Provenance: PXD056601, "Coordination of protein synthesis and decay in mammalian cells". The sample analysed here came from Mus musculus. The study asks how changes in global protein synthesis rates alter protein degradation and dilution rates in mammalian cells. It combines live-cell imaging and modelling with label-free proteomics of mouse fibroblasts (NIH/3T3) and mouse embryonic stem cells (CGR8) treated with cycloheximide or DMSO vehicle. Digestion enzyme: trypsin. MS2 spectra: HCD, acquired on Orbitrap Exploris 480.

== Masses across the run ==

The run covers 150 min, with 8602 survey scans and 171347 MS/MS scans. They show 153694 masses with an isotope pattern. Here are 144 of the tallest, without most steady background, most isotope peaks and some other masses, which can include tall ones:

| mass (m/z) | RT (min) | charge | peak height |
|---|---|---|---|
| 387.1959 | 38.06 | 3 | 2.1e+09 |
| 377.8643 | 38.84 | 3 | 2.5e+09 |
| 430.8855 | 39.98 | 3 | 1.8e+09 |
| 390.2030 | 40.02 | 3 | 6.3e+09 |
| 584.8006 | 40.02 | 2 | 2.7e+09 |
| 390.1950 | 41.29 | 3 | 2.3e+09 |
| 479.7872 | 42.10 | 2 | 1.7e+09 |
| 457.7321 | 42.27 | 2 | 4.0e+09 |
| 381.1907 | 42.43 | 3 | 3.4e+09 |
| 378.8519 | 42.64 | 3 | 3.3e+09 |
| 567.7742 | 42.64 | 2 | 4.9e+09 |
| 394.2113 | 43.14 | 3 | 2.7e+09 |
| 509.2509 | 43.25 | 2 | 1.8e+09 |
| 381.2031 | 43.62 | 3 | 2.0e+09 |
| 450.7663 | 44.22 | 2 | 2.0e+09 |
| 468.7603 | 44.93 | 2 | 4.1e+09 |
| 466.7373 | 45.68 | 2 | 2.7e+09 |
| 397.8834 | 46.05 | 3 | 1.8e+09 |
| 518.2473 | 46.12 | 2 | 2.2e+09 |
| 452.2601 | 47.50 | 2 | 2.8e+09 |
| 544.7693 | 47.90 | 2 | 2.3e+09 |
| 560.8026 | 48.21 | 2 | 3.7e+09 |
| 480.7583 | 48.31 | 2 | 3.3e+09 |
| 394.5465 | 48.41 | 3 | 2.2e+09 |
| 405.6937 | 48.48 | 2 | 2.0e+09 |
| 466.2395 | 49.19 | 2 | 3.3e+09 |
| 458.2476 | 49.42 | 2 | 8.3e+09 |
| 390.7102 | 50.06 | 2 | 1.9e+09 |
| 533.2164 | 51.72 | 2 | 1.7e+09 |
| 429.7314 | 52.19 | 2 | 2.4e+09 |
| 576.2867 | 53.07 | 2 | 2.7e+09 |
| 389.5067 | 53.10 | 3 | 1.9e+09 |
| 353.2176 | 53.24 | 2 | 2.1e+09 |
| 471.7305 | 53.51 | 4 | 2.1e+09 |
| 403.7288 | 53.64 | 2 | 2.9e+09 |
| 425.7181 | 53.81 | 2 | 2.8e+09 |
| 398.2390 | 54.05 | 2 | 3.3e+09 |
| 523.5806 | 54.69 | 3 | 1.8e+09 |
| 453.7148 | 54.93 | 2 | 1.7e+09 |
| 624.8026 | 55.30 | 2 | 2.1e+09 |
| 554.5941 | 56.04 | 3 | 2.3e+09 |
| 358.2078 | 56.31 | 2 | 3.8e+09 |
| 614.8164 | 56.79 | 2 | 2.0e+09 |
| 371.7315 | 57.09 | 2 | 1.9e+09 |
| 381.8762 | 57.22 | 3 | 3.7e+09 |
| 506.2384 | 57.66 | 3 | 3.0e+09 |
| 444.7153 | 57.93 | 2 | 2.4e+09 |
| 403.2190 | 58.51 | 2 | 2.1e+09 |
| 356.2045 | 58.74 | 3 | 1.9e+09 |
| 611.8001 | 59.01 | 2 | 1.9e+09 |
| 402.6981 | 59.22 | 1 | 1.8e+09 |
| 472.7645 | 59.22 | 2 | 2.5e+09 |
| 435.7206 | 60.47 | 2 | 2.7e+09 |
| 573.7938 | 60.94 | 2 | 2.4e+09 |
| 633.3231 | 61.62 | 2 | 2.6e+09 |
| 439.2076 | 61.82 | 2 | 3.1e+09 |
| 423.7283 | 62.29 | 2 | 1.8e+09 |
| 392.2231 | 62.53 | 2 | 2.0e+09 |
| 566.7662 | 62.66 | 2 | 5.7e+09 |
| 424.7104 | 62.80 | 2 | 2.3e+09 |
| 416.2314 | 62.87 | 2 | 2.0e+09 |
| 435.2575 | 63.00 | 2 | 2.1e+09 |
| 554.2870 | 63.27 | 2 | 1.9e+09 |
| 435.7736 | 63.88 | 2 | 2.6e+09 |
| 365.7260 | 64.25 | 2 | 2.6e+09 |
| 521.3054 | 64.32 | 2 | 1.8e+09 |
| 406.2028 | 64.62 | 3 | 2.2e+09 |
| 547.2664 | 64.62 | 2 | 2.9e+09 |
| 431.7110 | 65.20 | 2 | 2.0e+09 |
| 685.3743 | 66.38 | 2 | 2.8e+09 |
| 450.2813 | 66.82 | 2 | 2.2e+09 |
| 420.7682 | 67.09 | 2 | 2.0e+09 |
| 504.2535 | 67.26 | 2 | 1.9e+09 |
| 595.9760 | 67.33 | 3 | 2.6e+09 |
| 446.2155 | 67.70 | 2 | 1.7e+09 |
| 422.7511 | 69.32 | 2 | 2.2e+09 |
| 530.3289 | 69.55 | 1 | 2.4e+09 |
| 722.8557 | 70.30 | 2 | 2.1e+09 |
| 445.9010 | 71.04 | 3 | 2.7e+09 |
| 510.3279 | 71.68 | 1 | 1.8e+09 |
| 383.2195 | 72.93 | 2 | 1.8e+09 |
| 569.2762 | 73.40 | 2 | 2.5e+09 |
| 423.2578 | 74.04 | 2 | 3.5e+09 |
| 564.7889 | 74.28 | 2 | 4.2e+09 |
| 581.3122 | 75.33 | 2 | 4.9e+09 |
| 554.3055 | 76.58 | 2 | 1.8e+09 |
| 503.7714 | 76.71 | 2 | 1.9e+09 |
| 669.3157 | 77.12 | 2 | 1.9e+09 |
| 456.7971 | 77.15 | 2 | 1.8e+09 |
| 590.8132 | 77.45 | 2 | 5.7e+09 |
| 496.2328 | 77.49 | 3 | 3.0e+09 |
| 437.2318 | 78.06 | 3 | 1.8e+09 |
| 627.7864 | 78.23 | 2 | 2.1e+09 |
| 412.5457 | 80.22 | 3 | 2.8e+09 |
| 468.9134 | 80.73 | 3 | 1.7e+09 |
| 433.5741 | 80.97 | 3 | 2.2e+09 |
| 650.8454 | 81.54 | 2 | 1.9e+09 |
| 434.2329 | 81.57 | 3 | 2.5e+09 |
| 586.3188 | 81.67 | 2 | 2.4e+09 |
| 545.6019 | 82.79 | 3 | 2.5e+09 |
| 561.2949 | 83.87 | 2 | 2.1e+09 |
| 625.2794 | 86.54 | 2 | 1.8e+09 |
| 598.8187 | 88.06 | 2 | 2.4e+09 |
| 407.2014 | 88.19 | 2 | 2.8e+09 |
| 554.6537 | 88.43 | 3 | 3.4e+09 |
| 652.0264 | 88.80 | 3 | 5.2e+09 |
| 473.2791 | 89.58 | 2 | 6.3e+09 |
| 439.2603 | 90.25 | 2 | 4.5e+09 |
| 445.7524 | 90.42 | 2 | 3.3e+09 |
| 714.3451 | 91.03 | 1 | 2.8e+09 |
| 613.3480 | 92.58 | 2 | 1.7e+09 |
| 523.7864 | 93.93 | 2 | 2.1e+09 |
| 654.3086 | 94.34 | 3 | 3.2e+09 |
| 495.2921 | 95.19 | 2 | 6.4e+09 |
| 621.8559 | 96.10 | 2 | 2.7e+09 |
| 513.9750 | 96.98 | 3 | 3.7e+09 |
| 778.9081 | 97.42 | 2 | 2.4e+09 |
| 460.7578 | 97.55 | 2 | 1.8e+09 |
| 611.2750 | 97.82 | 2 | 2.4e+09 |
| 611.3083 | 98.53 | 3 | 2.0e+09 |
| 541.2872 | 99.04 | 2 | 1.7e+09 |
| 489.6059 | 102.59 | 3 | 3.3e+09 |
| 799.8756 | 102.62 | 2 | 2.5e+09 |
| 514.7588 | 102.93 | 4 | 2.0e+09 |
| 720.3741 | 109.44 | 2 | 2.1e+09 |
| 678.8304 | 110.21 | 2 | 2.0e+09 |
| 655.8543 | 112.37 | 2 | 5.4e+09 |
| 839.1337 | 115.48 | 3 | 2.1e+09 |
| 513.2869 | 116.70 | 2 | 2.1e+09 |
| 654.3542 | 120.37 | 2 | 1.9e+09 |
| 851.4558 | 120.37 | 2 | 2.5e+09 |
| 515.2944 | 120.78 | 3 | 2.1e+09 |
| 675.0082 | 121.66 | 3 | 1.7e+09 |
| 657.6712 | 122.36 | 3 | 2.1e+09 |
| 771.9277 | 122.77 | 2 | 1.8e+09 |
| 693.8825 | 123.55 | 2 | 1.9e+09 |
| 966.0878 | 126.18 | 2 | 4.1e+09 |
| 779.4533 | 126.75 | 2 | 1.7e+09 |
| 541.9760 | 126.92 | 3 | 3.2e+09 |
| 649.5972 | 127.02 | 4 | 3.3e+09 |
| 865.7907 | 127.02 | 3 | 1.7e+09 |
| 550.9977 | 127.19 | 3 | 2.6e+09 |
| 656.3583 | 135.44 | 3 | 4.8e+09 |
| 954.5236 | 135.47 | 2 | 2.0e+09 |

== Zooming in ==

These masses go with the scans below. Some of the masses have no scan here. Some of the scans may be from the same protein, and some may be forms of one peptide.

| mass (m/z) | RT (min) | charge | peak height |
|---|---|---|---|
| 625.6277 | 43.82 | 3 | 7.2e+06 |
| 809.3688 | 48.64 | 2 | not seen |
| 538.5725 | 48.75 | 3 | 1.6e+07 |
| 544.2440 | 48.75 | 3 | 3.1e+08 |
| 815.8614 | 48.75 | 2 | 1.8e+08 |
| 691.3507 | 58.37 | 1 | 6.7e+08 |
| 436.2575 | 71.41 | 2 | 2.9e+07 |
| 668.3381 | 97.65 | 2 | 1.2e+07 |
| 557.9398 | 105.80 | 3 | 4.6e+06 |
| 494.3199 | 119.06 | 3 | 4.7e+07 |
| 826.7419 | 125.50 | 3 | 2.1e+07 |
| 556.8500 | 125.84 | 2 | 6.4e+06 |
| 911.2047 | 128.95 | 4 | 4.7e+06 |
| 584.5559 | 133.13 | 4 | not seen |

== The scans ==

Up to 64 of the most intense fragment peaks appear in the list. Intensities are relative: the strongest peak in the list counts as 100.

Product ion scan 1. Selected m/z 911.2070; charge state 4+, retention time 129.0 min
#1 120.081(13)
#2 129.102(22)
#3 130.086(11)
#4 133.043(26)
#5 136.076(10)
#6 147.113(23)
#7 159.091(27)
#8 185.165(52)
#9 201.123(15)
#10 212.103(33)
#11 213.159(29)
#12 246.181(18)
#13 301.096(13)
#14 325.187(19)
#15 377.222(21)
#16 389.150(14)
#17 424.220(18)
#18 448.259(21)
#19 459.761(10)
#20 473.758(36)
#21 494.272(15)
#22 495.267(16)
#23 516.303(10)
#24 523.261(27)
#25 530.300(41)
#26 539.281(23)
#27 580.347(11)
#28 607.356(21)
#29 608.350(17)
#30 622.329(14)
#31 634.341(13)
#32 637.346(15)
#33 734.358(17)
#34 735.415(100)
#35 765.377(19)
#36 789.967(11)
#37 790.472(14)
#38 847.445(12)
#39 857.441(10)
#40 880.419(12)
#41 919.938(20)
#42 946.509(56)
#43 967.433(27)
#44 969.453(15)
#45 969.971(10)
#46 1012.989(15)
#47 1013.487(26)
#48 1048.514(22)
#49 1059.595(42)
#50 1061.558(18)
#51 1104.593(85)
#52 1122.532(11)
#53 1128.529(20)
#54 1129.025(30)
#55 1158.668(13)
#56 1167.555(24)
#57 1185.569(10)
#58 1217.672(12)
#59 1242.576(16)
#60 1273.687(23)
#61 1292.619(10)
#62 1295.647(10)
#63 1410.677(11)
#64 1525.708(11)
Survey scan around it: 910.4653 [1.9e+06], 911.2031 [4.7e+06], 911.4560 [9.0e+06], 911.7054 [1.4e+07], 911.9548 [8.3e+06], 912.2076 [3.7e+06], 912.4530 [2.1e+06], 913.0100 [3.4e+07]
First choice: IVSGHLQPNLVDLC(+57.02)ASVAELDDKSISDMWAMVK
Reliability: 99%
Protein: Nuclear pore complex protein Nup93 (Nup93, Q8BJ71)
Peak annotations:
| m/z | ion |
|---|---|
| 735.415 | b(7) |
| 946.509 | b(9) |
| 185.165 | a(2) |
| 1059.595 | b(10) |
| 530.300 | b(10)^2 |
| 473.758 | b(9)^2 |
| 212.103 | int. PN |
| 1129.025 | y(20)^2 isotope |
| 213.159 | b(2) |
| 159.091 | imm. W |
| 967.433 | y(8) |
| 133.043 | imm. C(cam) |
| 1013.487 | y(18)^2 isotope |
| 1167.555 | y(10) |
| 1273.687 | b(12) |
| 147.113 | y(1) |
| 539.281 | int. PNLVD |
| 129.102 | y(1)-18 |
| 1048.514 | y(19)^2 |
| 377.222 | y(3) |
| 448.259 | y(4) |
| 607.356 | b(6) |
| 1128.529 | y(20)^2 |
| 919.938 | y(16)^2 |
| 325.187 | int. PNL |
| 765.377 | y(6) |
| 246.181 | y(2) |
| 1242.576 | y(22)^2 |
| 201.123 | int. SI |
| 494.272 | b(5) |
| 1012.989 | y(18)^2 |
| 637.346 | b(12)^2 |
| 389.150 | int. DLC(+57.02) |
| 634.341 | y(5) |
| 1158.668 | b(11) |
| 1525.708 | y(13) |
| 130.086 | y(1)-17 |
| 1410.677 | y(12) |
| 1295.647 | y(11) |

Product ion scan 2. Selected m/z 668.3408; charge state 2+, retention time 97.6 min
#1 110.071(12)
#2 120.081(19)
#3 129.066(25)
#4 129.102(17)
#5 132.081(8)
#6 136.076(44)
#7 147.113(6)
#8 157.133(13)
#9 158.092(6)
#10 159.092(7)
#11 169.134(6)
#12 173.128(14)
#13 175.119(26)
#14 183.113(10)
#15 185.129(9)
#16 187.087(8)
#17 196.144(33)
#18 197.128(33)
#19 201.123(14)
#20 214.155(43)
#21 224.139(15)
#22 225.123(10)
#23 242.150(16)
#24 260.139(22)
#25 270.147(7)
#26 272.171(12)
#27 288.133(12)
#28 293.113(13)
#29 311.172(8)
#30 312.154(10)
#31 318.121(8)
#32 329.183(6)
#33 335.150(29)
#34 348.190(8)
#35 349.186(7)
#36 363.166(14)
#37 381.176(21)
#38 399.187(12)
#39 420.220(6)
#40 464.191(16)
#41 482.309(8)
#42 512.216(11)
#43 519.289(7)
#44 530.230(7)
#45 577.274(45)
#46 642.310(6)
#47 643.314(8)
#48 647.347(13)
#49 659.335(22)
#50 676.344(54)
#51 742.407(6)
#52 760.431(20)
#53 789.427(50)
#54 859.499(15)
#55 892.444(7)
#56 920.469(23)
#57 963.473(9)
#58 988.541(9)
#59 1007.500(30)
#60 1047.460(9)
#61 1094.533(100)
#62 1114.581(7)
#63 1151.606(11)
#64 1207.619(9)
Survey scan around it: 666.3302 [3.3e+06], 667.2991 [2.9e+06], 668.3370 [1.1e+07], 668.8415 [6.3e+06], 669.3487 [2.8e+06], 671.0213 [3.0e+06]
First choice: QLSSMLVLEC(+57.02)R
Reliability: 99%
Protein: CTTNBP2 N-terminal-like protein (Cttnbp2nl, Q99LJ0)
Peak annotations:
| m/z | ion |
|---|---|
| 1094.533 | y(9) |
| 676.344 | y(5) |
| 789.427 | y(6) |
| 577.274 | y(4) |
| 214.155 | a(2) |
| 1007.500 | y(8) |
| 335.150 | y(2) |
| 175.119 | y(1) |
| 920.469 | y(7) |
| 659.335 | prec-18^2 |
| 242.150 | b(2) |
| 464.191 | y(3) |
| 224.139 | b(2)-18 |
| 201.123 | int. LS |
| 173.128 | int. LS-28 |
| 399.187 | b(4)-17 |
| 312.154 | b(3)-17 |
| 225.123 | b(2)-17 |
| 183.113 | int. LS-18 |
| 1207.619 | y(10) |
| 311.172 | b(3)-18 |
| 643.314 | b(6)-17 |
| 318.121 | y(2)-17 |
| 530.230 | b(5)-17 |
| 329.183 | b(3) |
| 158.092 | y(1)-17 |
Likely also present: AIYEVLQVASSR (2+, m/z 668.37): b(2) 185.129, b(3) 348.190, y(3) 349.186, y(4) 420.220, y(5) 519.289, y(6) 647.347, y(7) 760.431, y(8) 859.499, y(9) 988.541, y(10) 1151.606

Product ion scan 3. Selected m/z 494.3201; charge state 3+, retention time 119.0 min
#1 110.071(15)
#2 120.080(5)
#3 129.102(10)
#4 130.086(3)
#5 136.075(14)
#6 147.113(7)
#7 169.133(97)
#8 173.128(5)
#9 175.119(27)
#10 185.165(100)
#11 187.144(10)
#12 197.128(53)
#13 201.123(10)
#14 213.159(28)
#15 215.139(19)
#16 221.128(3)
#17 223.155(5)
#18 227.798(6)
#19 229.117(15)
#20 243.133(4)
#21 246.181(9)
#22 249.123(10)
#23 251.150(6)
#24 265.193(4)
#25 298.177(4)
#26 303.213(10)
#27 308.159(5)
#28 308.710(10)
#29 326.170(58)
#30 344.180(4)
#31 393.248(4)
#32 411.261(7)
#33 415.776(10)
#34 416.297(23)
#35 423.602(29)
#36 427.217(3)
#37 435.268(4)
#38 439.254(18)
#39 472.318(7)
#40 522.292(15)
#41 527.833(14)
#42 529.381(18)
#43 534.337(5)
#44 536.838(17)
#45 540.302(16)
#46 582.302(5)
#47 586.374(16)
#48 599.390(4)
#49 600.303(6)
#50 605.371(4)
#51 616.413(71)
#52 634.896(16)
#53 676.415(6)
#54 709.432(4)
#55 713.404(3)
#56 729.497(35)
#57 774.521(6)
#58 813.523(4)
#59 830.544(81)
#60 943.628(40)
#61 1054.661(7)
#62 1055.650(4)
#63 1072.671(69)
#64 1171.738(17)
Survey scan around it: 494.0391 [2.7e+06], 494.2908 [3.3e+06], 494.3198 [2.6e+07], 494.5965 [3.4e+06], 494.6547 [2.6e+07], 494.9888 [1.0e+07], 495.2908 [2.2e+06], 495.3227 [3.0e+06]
First choice: IVPVEITISLLKR
Reliability: 99%
Protein: UMP-CMP kinase (Cmpk1, Q9DBP5)
Peak annotations:
| m/z | ion |
|---|---|
| 185.165 | a(2) |
| 169.133 | int. VP-28 |
| 830.544 | y(7) |
| 616.413 | y(5) |
| 1072.671 | y(9) |
| 326.170 | int. PVE |
| 197.128 | int. VP |
| 943.628 | y(8) |
| 729.497 | y(6) |
| 423.602 | y(11)^3 |
| 213.159 | b(2) |
| 175.119 | y(1) |
| 416.297 | y(3) |
| 215.139 | int. IT |
| 529.381 | y(4) |
| 439.254 | int. PVEI |
| 536.838 | y(9)^2 |
| 1171.738 | y(10) |
| 634.896 | y(11)^2 |
| 586.374 | y(10)^2 |
| 540.302 | int. PVEIT |
| 229.117 | int. VE |
| 527.833 | y(9)-18^2 |
| 201.123 | int. IS |
| 187.144 | int. IT-28 |
| 308.710 | y(5)^2 |
| 303.213 | y(2) |
| 415.776 | y(7)^2 |
| 1054.661 | y(9)-18 |
| 472.318 | y(8)^2 |
| 173.128 | int. IS-28 |
| 308.159 | int. PVE-18 |
| 344.180 | int. EIT |
| 265.193 | y(4)^2 |
| 1055.650 | y(9)-17 |
| 813.523 | y(7)-17 |
| 243.133 | int. EI |
| 599.390 | y(5)-17 |

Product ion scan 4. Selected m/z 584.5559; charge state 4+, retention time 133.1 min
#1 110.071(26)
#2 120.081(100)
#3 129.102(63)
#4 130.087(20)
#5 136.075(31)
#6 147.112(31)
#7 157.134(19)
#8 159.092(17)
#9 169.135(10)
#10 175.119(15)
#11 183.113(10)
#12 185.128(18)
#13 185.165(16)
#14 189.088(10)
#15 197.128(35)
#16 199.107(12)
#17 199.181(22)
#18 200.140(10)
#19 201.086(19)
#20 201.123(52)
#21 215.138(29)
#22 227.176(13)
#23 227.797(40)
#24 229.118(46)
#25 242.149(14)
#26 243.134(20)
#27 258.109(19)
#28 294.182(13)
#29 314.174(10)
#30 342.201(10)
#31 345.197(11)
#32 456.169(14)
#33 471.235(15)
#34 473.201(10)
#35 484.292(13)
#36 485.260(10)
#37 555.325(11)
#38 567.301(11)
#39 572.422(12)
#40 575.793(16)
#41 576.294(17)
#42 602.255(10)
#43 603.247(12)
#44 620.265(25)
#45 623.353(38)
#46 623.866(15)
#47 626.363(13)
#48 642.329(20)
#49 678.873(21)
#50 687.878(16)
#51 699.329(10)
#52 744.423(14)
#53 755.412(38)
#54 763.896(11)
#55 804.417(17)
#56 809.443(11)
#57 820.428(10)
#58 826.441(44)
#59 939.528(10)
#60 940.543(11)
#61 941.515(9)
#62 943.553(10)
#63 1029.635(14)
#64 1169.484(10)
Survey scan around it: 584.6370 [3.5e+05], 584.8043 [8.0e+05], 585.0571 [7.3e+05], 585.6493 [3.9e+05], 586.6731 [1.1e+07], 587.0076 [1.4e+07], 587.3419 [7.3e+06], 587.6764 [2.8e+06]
First choice: QSGEAFVELESEDDVKLALKK
Reliability: 90%
Protein: Heterogeneous nuclear ribonucleoprotein F (Hnrnpf, Q9Z2X1)
Peak annotations:
| m/z | ion |
|---|---|
| 120.081 | imm. F |
| 129.102 | y(1)-18 |
| 623.353 | y(11)^2 |
| 147.112 | y(1) |
| 620.265 | b(6) |
| 678.873 | y(12)-18^2 |
| 130.087 | y(1)-17 |
| 258.109 | int. GEA |
| 687.878 | y(12)^2 |
| 456.169 | b(5)-17 |
| 744.423 | y(13)^2 |
| 1029.635 | y(9) |
| 603.247 | b(6)-17 |
| 572.422 | y(5) |
| 602.255 | b(6)-18 |
| 342.201 | int. VEL |
| 473.201 | b(5) |

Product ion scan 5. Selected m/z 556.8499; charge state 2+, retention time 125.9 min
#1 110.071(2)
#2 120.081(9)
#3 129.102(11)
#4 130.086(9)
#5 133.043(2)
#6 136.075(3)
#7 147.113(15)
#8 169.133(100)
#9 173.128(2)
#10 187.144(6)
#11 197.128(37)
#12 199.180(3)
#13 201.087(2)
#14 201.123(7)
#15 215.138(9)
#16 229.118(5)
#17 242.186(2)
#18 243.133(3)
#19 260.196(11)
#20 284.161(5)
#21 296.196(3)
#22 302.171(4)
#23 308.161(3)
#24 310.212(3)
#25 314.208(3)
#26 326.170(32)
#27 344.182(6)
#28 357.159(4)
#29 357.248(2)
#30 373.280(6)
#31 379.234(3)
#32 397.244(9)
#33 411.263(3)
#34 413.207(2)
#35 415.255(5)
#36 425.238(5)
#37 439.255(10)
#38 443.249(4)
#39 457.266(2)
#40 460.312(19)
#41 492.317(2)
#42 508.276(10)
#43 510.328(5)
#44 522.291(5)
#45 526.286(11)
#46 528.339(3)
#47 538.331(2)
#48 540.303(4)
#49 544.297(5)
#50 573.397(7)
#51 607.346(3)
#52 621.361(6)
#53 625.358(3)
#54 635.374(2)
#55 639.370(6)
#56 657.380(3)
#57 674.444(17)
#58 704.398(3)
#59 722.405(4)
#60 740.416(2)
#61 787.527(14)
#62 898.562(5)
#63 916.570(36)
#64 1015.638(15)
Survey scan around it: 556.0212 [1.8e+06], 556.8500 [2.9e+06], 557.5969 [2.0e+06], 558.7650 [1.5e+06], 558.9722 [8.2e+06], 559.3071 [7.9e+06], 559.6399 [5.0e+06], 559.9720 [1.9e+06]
First choice: PVEITISLLK
Reliability: 99%
Protein: UMP-CMP kinase (Cmpk1, Q9DBP5)
Peak annotations:
| m/z | ion |
|---|---|
| 169.133 | a(2) |
| 197.128 | b(2) |
| 916.570 | y(8) |
| 326.170 | b(3) |
| 460.312 | y(4) |
| 674.444 | y(6) |
| 147.113 | y(1) |
| 1015.638 | y(9) |
| 787.527 | y(7) |
| 260.196 | y(2) |
| 129.102 | y(1)-18 |
| 439.255 | b(4) |
| 215.138 | int. IT |
| 130.086 | y(1)-17 |
| 201.123 | int. IS |
| 573.397 | y(5) |
| 373.280 | y(3) |
| 344.182 | int. EIT |
| 187.144 | int. IT-28 |
| 522.291 | b(5)-18 |
| 898.562 | y(8)-18 |
| 415.255 | int. ITIS |
| 229.118 | int. VE |
| 284.161 | int. TIS-18 |
| 302.171 | int. TIS |
| 722.405 | b(7)-18 |
| 540.303 | b(5) |
| 443.249 | int. VEIT |
| 243.133 | int. EI |
| 296.196 | int. ISL-18 |
| 314.208 | int. ISL |
| 308.161 | b(3)-18 |
| 457.266 | int. EITI |
| 635.374 | b(6)-18 |
| 242.186 | y(2)-18 |
| 740.416 | b(7) |
| 173.128 | int. IS-28 |

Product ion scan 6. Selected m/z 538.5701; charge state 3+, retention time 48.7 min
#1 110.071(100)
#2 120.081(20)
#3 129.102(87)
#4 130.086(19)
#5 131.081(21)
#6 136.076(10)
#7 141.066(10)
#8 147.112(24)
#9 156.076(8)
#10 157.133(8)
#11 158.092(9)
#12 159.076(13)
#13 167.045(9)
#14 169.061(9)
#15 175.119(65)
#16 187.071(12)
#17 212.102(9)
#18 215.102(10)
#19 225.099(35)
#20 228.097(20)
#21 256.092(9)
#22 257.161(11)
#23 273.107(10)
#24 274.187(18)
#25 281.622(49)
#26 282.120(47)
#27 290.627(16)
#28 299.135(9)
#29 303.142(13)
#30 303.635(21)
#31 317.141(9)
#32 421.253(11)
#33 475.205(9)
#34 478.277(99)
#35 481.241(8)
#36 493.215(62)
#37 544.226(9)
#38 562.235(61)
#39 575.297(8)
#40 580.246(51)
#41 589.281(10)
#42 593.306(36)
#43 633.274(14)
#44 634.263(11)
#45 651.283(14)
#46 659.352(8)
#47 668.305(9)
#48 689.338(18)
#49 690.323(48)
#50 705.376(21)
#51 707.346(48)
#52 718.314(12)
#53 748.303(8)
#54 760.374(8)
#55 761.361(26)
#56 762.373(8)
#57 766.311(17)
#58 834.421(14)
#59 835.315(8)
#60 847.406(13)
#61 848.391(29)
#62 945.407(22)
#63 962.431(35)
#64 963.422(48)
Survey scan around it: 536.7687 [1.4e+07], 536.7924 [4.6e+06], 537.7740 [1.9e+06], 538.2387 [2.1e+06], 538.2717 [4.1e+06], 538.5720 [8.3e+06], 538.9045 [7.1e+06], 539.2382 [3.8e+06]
First choice: HSGPNSADSAN(-17.03)DGFVR
Reliability: 65%
Protein: Heterogeneous nuclear ribonucleoprotein F (Hnrnpf, Q9Z2X1), if the peptide is right
Peak annotations:
| m/z | ion |
|---|---|
| 110.071 | imm. H |
| 478.277 | y(4) |
| 175.119 | y(1) |
| 493.215 | b(5) |
| 562.235 | b(6)-18 |
| 580.246 | b(6) |
| 281.622 | b(6)-18^2 |
| 963.422 | y(9) |
| 690.323 | y(6) |
| 282.120 | b(3) |
| 593.306 | y(5) |
| 225.099 | b(2) |
| 848.391 | y(8) |
| 761.361 | y(7) |
| 945.407 | y(9)-18 |
| 131.081 | int. SA-28 |
| 120.081 | imm. F |
| 274.187 | y(2) |
| 766.311 | b(8) |
| 290.627 | b(6)^2 |
| 651.283 | b(7) |
| 633.274 | b(7)-18 |
| 159.076 | int. SA |
| 187.071 | int. AD |
| 634.263 | b(7)-17 |
| 257.161 | y(2)-17 |
| 421.253 | y(3) |
| 141.066 | int. AN(-17.03)-28 |
| 158.092 | y(1)-17 |
| 256.092 | int. SAN(-17.03) |
| 299.135 | int. PNS |
| 317.141 | b(7)-18^2 |
| 475.205 | b(5)-18 |
| 212.102 | int. PN |
| 169.061 | int. AN(-17.03) |
| 575.297 | y(5)-18 |
| 748.303 | b(8)-18 |

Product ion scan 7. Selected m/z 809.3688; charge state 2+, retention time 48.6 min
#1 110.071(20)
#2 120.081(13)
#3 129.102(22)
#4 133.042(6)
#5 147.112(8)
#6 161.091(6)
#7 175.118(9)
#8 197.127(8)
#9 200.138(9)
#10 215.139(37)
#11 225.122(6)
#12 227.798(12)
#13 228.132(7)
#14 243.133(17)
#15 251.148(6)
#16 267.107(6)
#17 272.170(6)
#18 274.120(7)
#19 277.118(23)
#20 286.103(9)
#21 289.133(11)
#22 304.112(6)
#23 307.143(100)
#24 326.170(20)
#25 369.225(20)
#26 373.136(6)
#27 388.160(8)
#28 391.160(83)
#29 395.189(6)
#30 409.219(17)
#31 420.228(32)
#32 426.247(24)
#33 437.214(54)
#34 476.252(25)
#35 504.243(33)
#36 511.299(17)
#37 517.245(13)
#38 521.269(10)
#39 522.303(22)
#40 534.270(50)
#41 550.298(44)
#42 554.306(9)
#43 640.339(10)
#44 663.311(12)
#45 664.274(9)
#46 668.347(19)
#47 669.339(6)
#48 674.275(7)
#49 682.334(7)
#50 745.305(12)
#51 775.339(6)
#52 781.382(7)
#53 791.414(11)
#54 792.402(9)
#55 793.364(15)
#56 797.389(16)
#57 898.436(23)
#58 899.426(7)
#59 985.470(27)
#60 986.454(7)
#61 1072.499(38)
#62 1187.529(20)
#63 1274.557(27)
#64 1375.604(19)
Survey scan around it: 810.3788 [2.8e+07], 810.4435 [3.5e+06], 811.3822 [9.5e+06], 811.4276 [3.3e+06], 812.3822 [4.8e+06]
First choice: ELTSDSSTENQGPPR
Reliability: 99%
Protein: CTTNBP2 N-terminal-like protein (Cttnbp2nl, Q99LJ0)
Peak annotations:
| m/z | ion |
|---|---|
| 1072.499 | y(10) |
| 215.139 | a(2) |
| 1274.557 | y(12) |
| 985.470 | y(9) |
| 426.247 | y(4) |
| 898.436 | y(8) |
| 1187.529 | y(11) |
| 369.225 | y(3) |
| 326.170 | b(3)-18 |
| 668.347 | y(6) |
| 1375.604 | y(13) |
| 409.219 | y(4)-17 |
| 243.133 | b(2) |
| 797.389 | y(7) |
| 554.306 | y(5) |
| 175.118 | y(1) |
| 286.103 | int. TSD-18 |
| 304.112 | int. TSD |
| 272.170 | y(2) |
| 225.122 | b(2)-18 |

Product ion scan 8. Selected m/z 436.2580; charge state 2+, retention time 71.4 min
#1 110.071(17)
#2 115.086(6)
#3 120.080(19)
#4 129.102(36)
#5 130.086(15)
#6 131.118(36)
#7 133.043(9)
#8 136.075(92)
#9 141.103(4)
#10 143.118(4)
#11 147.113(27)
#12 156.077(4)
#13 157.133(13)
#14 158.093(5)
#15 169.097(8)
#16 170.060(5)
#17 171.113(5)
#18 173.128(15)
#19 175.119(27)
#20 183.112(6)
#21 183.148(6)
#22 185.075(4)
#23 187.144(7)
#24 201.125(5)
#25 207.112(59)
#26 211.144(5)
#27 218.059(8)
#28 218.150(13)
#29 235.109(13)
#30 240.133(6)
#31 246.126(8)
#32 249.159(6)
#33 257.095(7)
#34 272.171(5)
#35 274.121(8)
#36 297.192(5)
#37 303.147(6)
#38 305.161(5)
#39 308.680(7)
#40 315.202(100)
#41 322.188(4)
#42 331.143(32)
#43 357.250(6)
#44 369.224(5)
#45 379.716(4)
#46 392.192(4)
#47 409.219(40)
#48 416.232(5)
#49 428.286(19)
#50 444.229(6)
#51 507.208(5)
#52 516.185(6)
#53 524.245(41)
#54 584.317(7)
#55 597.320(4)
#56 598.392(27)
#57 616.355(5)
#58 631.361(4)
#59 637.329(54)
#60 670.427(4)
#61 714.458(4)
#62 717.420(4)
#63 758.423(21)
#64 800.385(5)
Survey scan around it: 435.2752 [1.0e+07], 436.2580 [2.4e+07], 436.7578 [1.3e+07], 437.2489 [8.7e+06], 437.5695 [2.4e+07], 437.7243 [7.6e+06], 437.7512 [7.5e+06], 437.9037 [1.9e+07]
First choice: LC(+57.02)GILPAK
Reliability: 99%
Protein: Nucleoplasmin-3 (Npm3, Q9CPP0)
Peak annotations:
| m/z | ion |
|---|---|
| 315.202 | y(3) |
| 129.102 | y(1)-18 |
| 331.143 | b(3) |
| 147.113 | y(1) |
| 598.392 | y(6) |
| 758.423 | y(7) |
| 428.286 | y(4) |
| 130.086 | y(1)-17 |
| 218.150 | y(2) |
| 133.043 | imm. C(cam) |
| 274.121 | b(2) |
| 246.126 | a(2) |
| 303.147 | a(3) |
| 444.229 | b(4) |
| 297.192 | y(3)-18 |
| 416.232 | a(4) |
| 201.125 | y(2)-17 |
| 379.716 | y(7)^2 |

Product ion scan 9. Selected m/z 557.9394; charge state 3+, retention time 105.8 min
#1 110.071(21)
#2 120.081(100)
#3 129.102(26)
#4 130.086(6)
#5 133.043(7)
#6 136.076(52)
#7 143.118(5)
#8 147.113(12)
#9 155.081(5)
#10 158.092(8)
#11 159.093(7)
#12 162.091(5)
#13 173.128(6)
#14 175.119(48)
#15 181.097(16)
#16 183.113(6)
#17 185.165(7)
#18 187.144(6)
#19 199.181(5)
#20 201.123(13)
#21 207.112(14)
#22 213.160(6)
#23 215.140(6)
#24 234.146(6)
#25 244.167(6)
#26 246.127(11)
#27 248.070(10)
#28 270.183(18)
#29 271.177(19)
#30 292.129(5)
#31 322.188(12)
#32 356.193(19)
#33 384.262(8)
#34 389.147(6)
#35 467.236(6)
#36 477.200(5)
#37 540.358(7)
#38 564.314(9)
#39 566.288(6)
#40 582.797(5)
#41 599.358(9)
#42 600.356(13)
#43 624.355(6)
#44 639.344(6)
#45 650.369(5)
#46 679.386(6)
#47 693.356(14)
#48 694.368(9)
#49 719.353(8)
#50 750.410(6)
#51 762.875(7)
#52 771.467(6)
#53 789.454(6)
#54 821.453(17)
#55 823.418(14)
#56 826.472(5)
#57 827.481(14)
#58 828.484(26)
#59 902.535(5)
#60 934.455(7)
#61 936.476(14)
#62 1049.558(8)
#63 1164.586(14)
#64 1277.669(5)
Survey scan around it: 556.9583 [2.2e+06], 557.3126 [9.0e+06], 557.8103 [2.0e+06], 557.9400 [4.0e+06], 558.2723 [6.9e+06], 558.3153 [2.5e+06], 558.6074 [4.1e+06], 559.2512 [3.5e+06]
First choice: FSC(+57.02)LDLDKELEFR
Reliability: 99%
Protein: Vacuolar protein sorting-associated protein 8 homolog (Vps8, Q0P5W1)
Peak annotations:
| m/z | ion |
|---|---|
| 120.081 | imm. F |
| 175.119 | y(1) |
| 821.453 | y(6) |
| 207.112 | a(2) |
| 1164.586 | y(9) |
| 693.356 | y(5) |
| 936.476 | y(7) |
| 322.188 | y(2) |
| 564.314 | y(4) |
| 719.353 | y(11)^2 |
| 1049.558 | y(8) |
| 158.092 | y(1)-17 |
| 133.043 | imm. C(cam) |
| 762.875 | y(12)^2 |
| 389.147 | int. C(+57.02)LD |
| 639.344 | y(10)^2 |
| 1277.669 | y(10) |
| 582.797 | y(9)^2 |

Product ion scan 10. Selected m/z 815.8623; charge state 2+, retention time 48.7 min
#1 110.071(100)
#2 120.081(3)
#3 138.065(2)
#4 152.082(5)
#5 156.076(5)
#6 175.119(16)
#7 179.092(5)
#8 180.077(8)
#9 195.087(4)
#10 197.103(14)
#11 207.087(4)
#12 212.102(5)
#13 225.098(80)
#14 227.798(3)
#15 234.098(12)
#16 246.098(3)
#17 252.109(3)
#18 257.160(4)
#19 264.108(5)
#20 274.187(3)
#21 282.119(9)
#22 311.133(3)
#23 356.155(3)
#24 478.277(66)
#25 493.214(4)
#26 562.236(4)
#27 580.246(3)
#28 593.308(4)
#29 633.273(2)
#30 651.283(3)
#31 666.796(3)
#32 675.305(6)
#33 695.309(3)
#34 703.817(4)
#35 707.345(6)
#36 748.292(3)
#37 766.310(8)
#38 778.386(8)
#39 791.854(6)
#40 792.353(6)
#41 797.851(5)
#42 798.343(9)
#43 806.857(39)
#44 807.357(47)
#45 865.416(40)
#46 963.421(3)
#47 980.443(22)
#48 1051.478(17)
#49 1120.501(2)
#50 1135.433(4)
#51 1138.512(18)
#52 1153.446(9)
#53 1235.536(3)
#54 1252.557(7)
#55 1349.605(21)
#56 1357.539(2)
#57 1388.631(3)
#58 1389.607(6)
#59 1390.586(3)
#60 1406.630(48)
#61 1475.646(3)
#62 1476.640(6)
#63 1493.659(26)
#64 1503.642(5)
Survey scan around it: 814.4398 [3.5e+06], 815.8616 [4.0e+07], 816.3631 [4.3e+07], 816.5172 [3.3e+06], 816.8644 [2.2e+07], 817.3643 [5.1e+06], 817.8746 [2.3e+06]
First choice: HSGPNSADSANDGFVR
Reliability: 99%
Protein: Heterogeneous nuclear ribonucleoprotein F (Hnrnpf, Q9Z2X1)
Peak annotations:
| m/z | ion |
|---|---|
| 110.071 | imm. H |
| 225.098 | b(2) |
| 478.277 | y(4) |
| 1406.630 | y(14) |
| 807.357 | prec-17^2 |
| 865.416 | y(8) |
| 806.857 | prec-18^2 |
| 1493.659 | y(15) |
| 980.443 | y(9) |
| 1349.605 | y(13) |
| 1138.512 | y(11) |
| 1051.478 | y(10) |
| 175.119 | y(1) |
| 197.103 | a(2) |
| 282.119 | b(3) |
| 1153.446 | b(12) |
| 766.310 | b(8) |
| 778.386 | y(7) |
| 1252.557 | y(12) |
| 1476.640 | y(15)-17 |
| 675.305 | y(13)^2 |
| 707.345 | y(6) |
| 1389.607 | y(14)-17 |
| 212.102 | int. PN |
| 264.108 | b(3)-18 |
| 207.087 | b(2)-18 |
| 493.214 | b(5) |
| 593.308 | y(5) |
| 1135.433 | b(12)-18 |
| 703.817 | y(14)^2 |
| 562.236 | b(6)-18 |
| 257.160 | y(2)-17 |
| 1475.646 | y(15)-18 |
| 120.081 | imm. F |
| 666.796 | y(13)-17^2 |
| 748.292 | b(8)-18 |
| 356.155 | int. SGPN |
| 580.246 | b(6) |
| 695.309 | y(14)-17^2 |
| 651.283 | b(7) |
| 274.187 | y(2) |
| 1235.536 | y(12)-17 |
| 963.421 | y(9)-17 |
| 633.273 | b(7)-18 |
| 1120.501 | y(11)-18 |
| 1357.539 | b(14) |

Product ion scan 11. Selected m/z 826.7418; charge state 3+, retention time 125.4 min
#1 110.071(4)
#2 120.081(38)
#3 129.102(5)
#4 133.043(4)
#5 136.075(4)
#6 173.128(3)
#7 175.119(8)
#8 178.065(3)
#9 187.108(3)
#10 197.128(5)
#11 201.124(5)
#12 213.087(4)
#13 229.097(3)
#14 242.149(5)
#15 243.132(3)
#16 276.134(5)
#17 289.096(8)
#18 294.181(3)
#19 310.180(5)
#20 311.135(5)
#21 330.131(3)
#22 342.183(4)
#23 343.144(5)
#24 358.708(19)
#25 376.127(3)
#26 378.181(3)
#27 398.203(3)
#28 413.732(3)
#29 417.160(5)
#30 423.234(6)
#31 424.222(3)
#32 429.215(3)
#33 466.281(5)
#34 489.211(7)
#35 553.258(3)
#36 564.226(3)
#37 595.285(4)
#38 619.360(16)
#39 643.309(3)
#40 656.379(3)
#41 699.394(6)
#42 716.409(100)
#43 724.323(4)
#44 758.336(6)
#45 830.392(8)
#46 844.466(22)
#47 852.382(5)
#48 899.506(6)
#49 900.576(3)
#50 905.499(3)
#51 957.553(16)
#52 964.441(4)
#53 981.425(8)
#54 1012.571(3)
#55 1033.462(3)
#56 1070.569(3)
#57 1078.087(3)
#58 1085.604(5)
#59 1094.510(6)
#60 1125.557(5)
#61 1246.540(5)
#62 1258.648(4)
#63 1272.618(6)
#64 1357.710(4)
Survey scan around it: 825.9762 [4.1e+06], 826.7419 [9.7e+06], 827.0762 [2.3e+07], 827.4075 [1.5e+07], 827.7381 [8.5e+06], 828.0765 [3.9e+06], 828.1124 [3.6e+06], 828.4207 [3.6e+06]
First choice: LSC(+57.02)QPMLSVDDFQLQPPVTFR
Reliability: 99%
Protein: Nucleoplasmin-3 (Npm3, Q9CPP0)
Peak annotations:
| m/z | ion |
|---|---|
| 716.409 | y(6) |
| 120.081 | imm. F |
| 844.466 | y(7) |
| 358.708 | y(6)^2 |
| 957.553 | y(8) |
| 619.360 | y(5) |
| 175.119 | y(1) |
| 289.096 | int. C(+57.02)Q |
| 830.392 | b(7) |
| 489.211 | b(4) |
| 423.234 | y(3) |
| 276.134 | int. FQ |
| 343.144 | b(3)-18 |
| 1085.604 | y(9) |
| 201.124 | b(2) |
| 197.128 | int. PV |
| 1246.540 | b(11) |
| 242.149 | int. QL |
| 310.180 | y(5)^2 |
| 417.160 | int. SVDD |
| 342.183 | int. PML |
| 133.043 | imm. C(cam) |
| 173.128 | a(2) |
| 376.127 | int. SC(+57.02)Q |
| 643.309 | int. PMLSVD |
| 413.732 | y(7)-18^2 |
| 294.181 | int. PPV |
| 187.108 | int. SV |
| 429.215 | int. PMLS |
| 330.131 | int. VDD |

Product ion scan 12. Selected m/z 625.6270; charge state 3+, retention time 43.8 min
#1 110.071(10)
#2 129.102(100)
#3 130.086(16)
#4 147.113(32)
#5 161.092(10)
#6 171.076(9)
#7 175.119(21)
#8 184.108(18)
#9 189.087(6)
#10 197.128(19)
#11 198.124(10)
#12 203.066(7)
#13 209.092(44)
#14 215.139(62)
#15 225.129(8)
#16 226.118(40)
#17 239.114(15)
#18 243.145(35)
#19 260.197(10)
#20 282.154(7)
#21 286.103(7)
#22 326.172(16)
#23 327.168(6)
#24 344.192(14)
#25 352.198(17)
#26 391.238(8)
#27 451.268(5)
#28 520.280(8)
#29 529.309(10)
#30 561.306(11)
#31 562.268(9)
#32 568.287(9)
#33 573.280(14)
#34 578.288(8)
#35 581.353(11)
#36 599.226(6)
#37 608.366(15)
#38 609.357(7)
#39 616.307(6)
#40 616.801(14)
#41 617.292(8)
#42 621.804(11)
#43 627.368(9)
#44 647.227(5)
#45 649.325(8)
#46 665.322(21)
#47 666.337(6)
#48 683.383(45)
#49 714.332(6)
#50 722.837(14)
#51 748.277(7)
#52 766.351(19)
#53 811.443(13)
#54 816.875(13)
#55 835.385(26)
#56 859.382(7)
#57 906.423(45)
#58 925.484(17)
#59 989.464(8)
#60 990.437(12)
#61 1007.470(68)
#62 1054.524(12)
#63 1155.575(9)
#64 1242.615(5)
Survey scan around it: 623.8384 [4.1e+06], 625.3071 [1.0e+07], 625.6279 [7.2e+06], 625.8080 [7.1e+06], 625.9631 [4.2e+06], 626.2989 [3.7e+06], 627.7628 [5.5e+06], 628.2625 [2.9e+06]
Relative to scan 7, the neutral mass is about 257.14 Da heavier. Moved by the same mass: that scan's y(2) to 529.309 (y(4) here), y(4) to 683.383 (y(6) here), y(5) to 811.443 (y(7) here), y(6) to 925.484 (y(8) here), y(7) to 1054.524 (y(9) here).
First choice: ELTSDSSTENQGPPREK
Reliability: 99%
Protein: CTTNBP2 N-terminal-like protein (Cttnbp2nl, Q99LJ0)
Peak annotations:
| m/z | ion |
|---|---|
| 129.102 | y(1)-18 |
| 215.139 | a(2) |
| 683.383 | y(6) |
| 147.113 | y(1) |
| 665.322 | y(12)^2 |
| 766.351 | y(14)^2 |
| 925.484 | y(8) |
| 130.086 | y(1)-17 |
| 326.172 | b(3)-18 |
| 722.837 | y(13)^2 |
| 816.875 | y(15)^2 |
| 811.443 | y(7) |
| 1054.524 | y(9) |
| 621.804 | y(11)^2 |
| 529.309 | y(4) |
| 1155.575 | y(10) |
| 578.288 | y(10)^2 |
| 1242.615 | y(11) |
Likely also present: NKTAGEEEMIK (2+, m/z 625.31): b(2) 243.145, y(2) 260.197, b(3) 344.192, y(3) 391.238, y(4) 520.280, y(5) 649.325, y(7) 835.385, b(8) 859.382, y(8) 906.423, y(9) 1007.470

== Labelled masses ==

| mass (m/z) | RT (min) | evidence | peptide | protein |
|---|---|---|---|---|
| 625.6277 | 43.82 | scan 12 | ELTSDSSTENQGPPREK | Cttnbp2nl |
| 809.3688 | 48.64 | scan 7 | ELTSDSSTENQGPPR | Cttnbp2nl |
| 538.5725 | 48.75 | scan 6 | HSGPNSADSAN(-17.03)DGFVR (uncertain) | Hnrnpf, if the peptide is right |
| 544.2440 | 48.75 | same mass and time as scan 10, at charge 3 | HSGPNSADSANDGFVR | Hnrnpf |
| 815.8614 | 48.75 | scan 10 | HSGPNSADSANDGFVR | Hnrnpf |
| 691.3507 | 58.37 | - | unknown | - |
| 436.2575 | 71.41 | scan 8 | LC(+57.02)GILPAK | Npm3 |
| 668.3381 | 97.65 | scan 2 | QLSSMLVLEC(+57.02)R | Cttnbp2nl |
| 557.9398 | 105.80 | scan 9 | FSC(+57.02)LDLDKELEFR | Vps8 |
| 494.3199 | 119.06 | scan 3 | IVPVEITISLLKR | Cmpk1 |
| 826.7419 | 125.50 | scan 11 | LSC(+57.02)QPMLSVDDFQLQPPVTFR | Npm3 |
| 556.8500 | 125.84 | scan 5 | PVEITISLLK | Cmpk1 |
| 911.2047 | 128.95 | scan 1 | IVSGHLQPNLVDLC(+57.02)ASVAELDDKSISDMWAMVK | Nup93 |
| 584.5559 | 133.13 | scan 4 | QSGEAFVELESEDDVKLALKK | Hnrnpf |

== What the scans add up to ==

- Scans 2, 7 and 12: 3 peptides of CTTNBP2 N-terminal-like protein (Cttnbp2nl, Q99LJ0). These scans cover residues 177-187 and 361-377 of its 638 residues.
- Scans 3 and 5: 2 peptides of UMP-CMP kinase (Cmpk1, Q9DBP5). These scans cover residues 62-74 of its 196 residues.
- Scans 4 and 10: 2 peptides of Heterogeneous nuclear ribonucleoprotein F (Hnrnpf, Q9Z2X1). These scans cover residues 53-73 and 99-114 of its 415 residues. Scan 6 may belong here too.
- Scans 8 and 11: 2 peptides of Nucleoplasmin-3 (Npm3, Q9CPP0). These scans cover residues 103-123 and 162-169 of its 175 residues.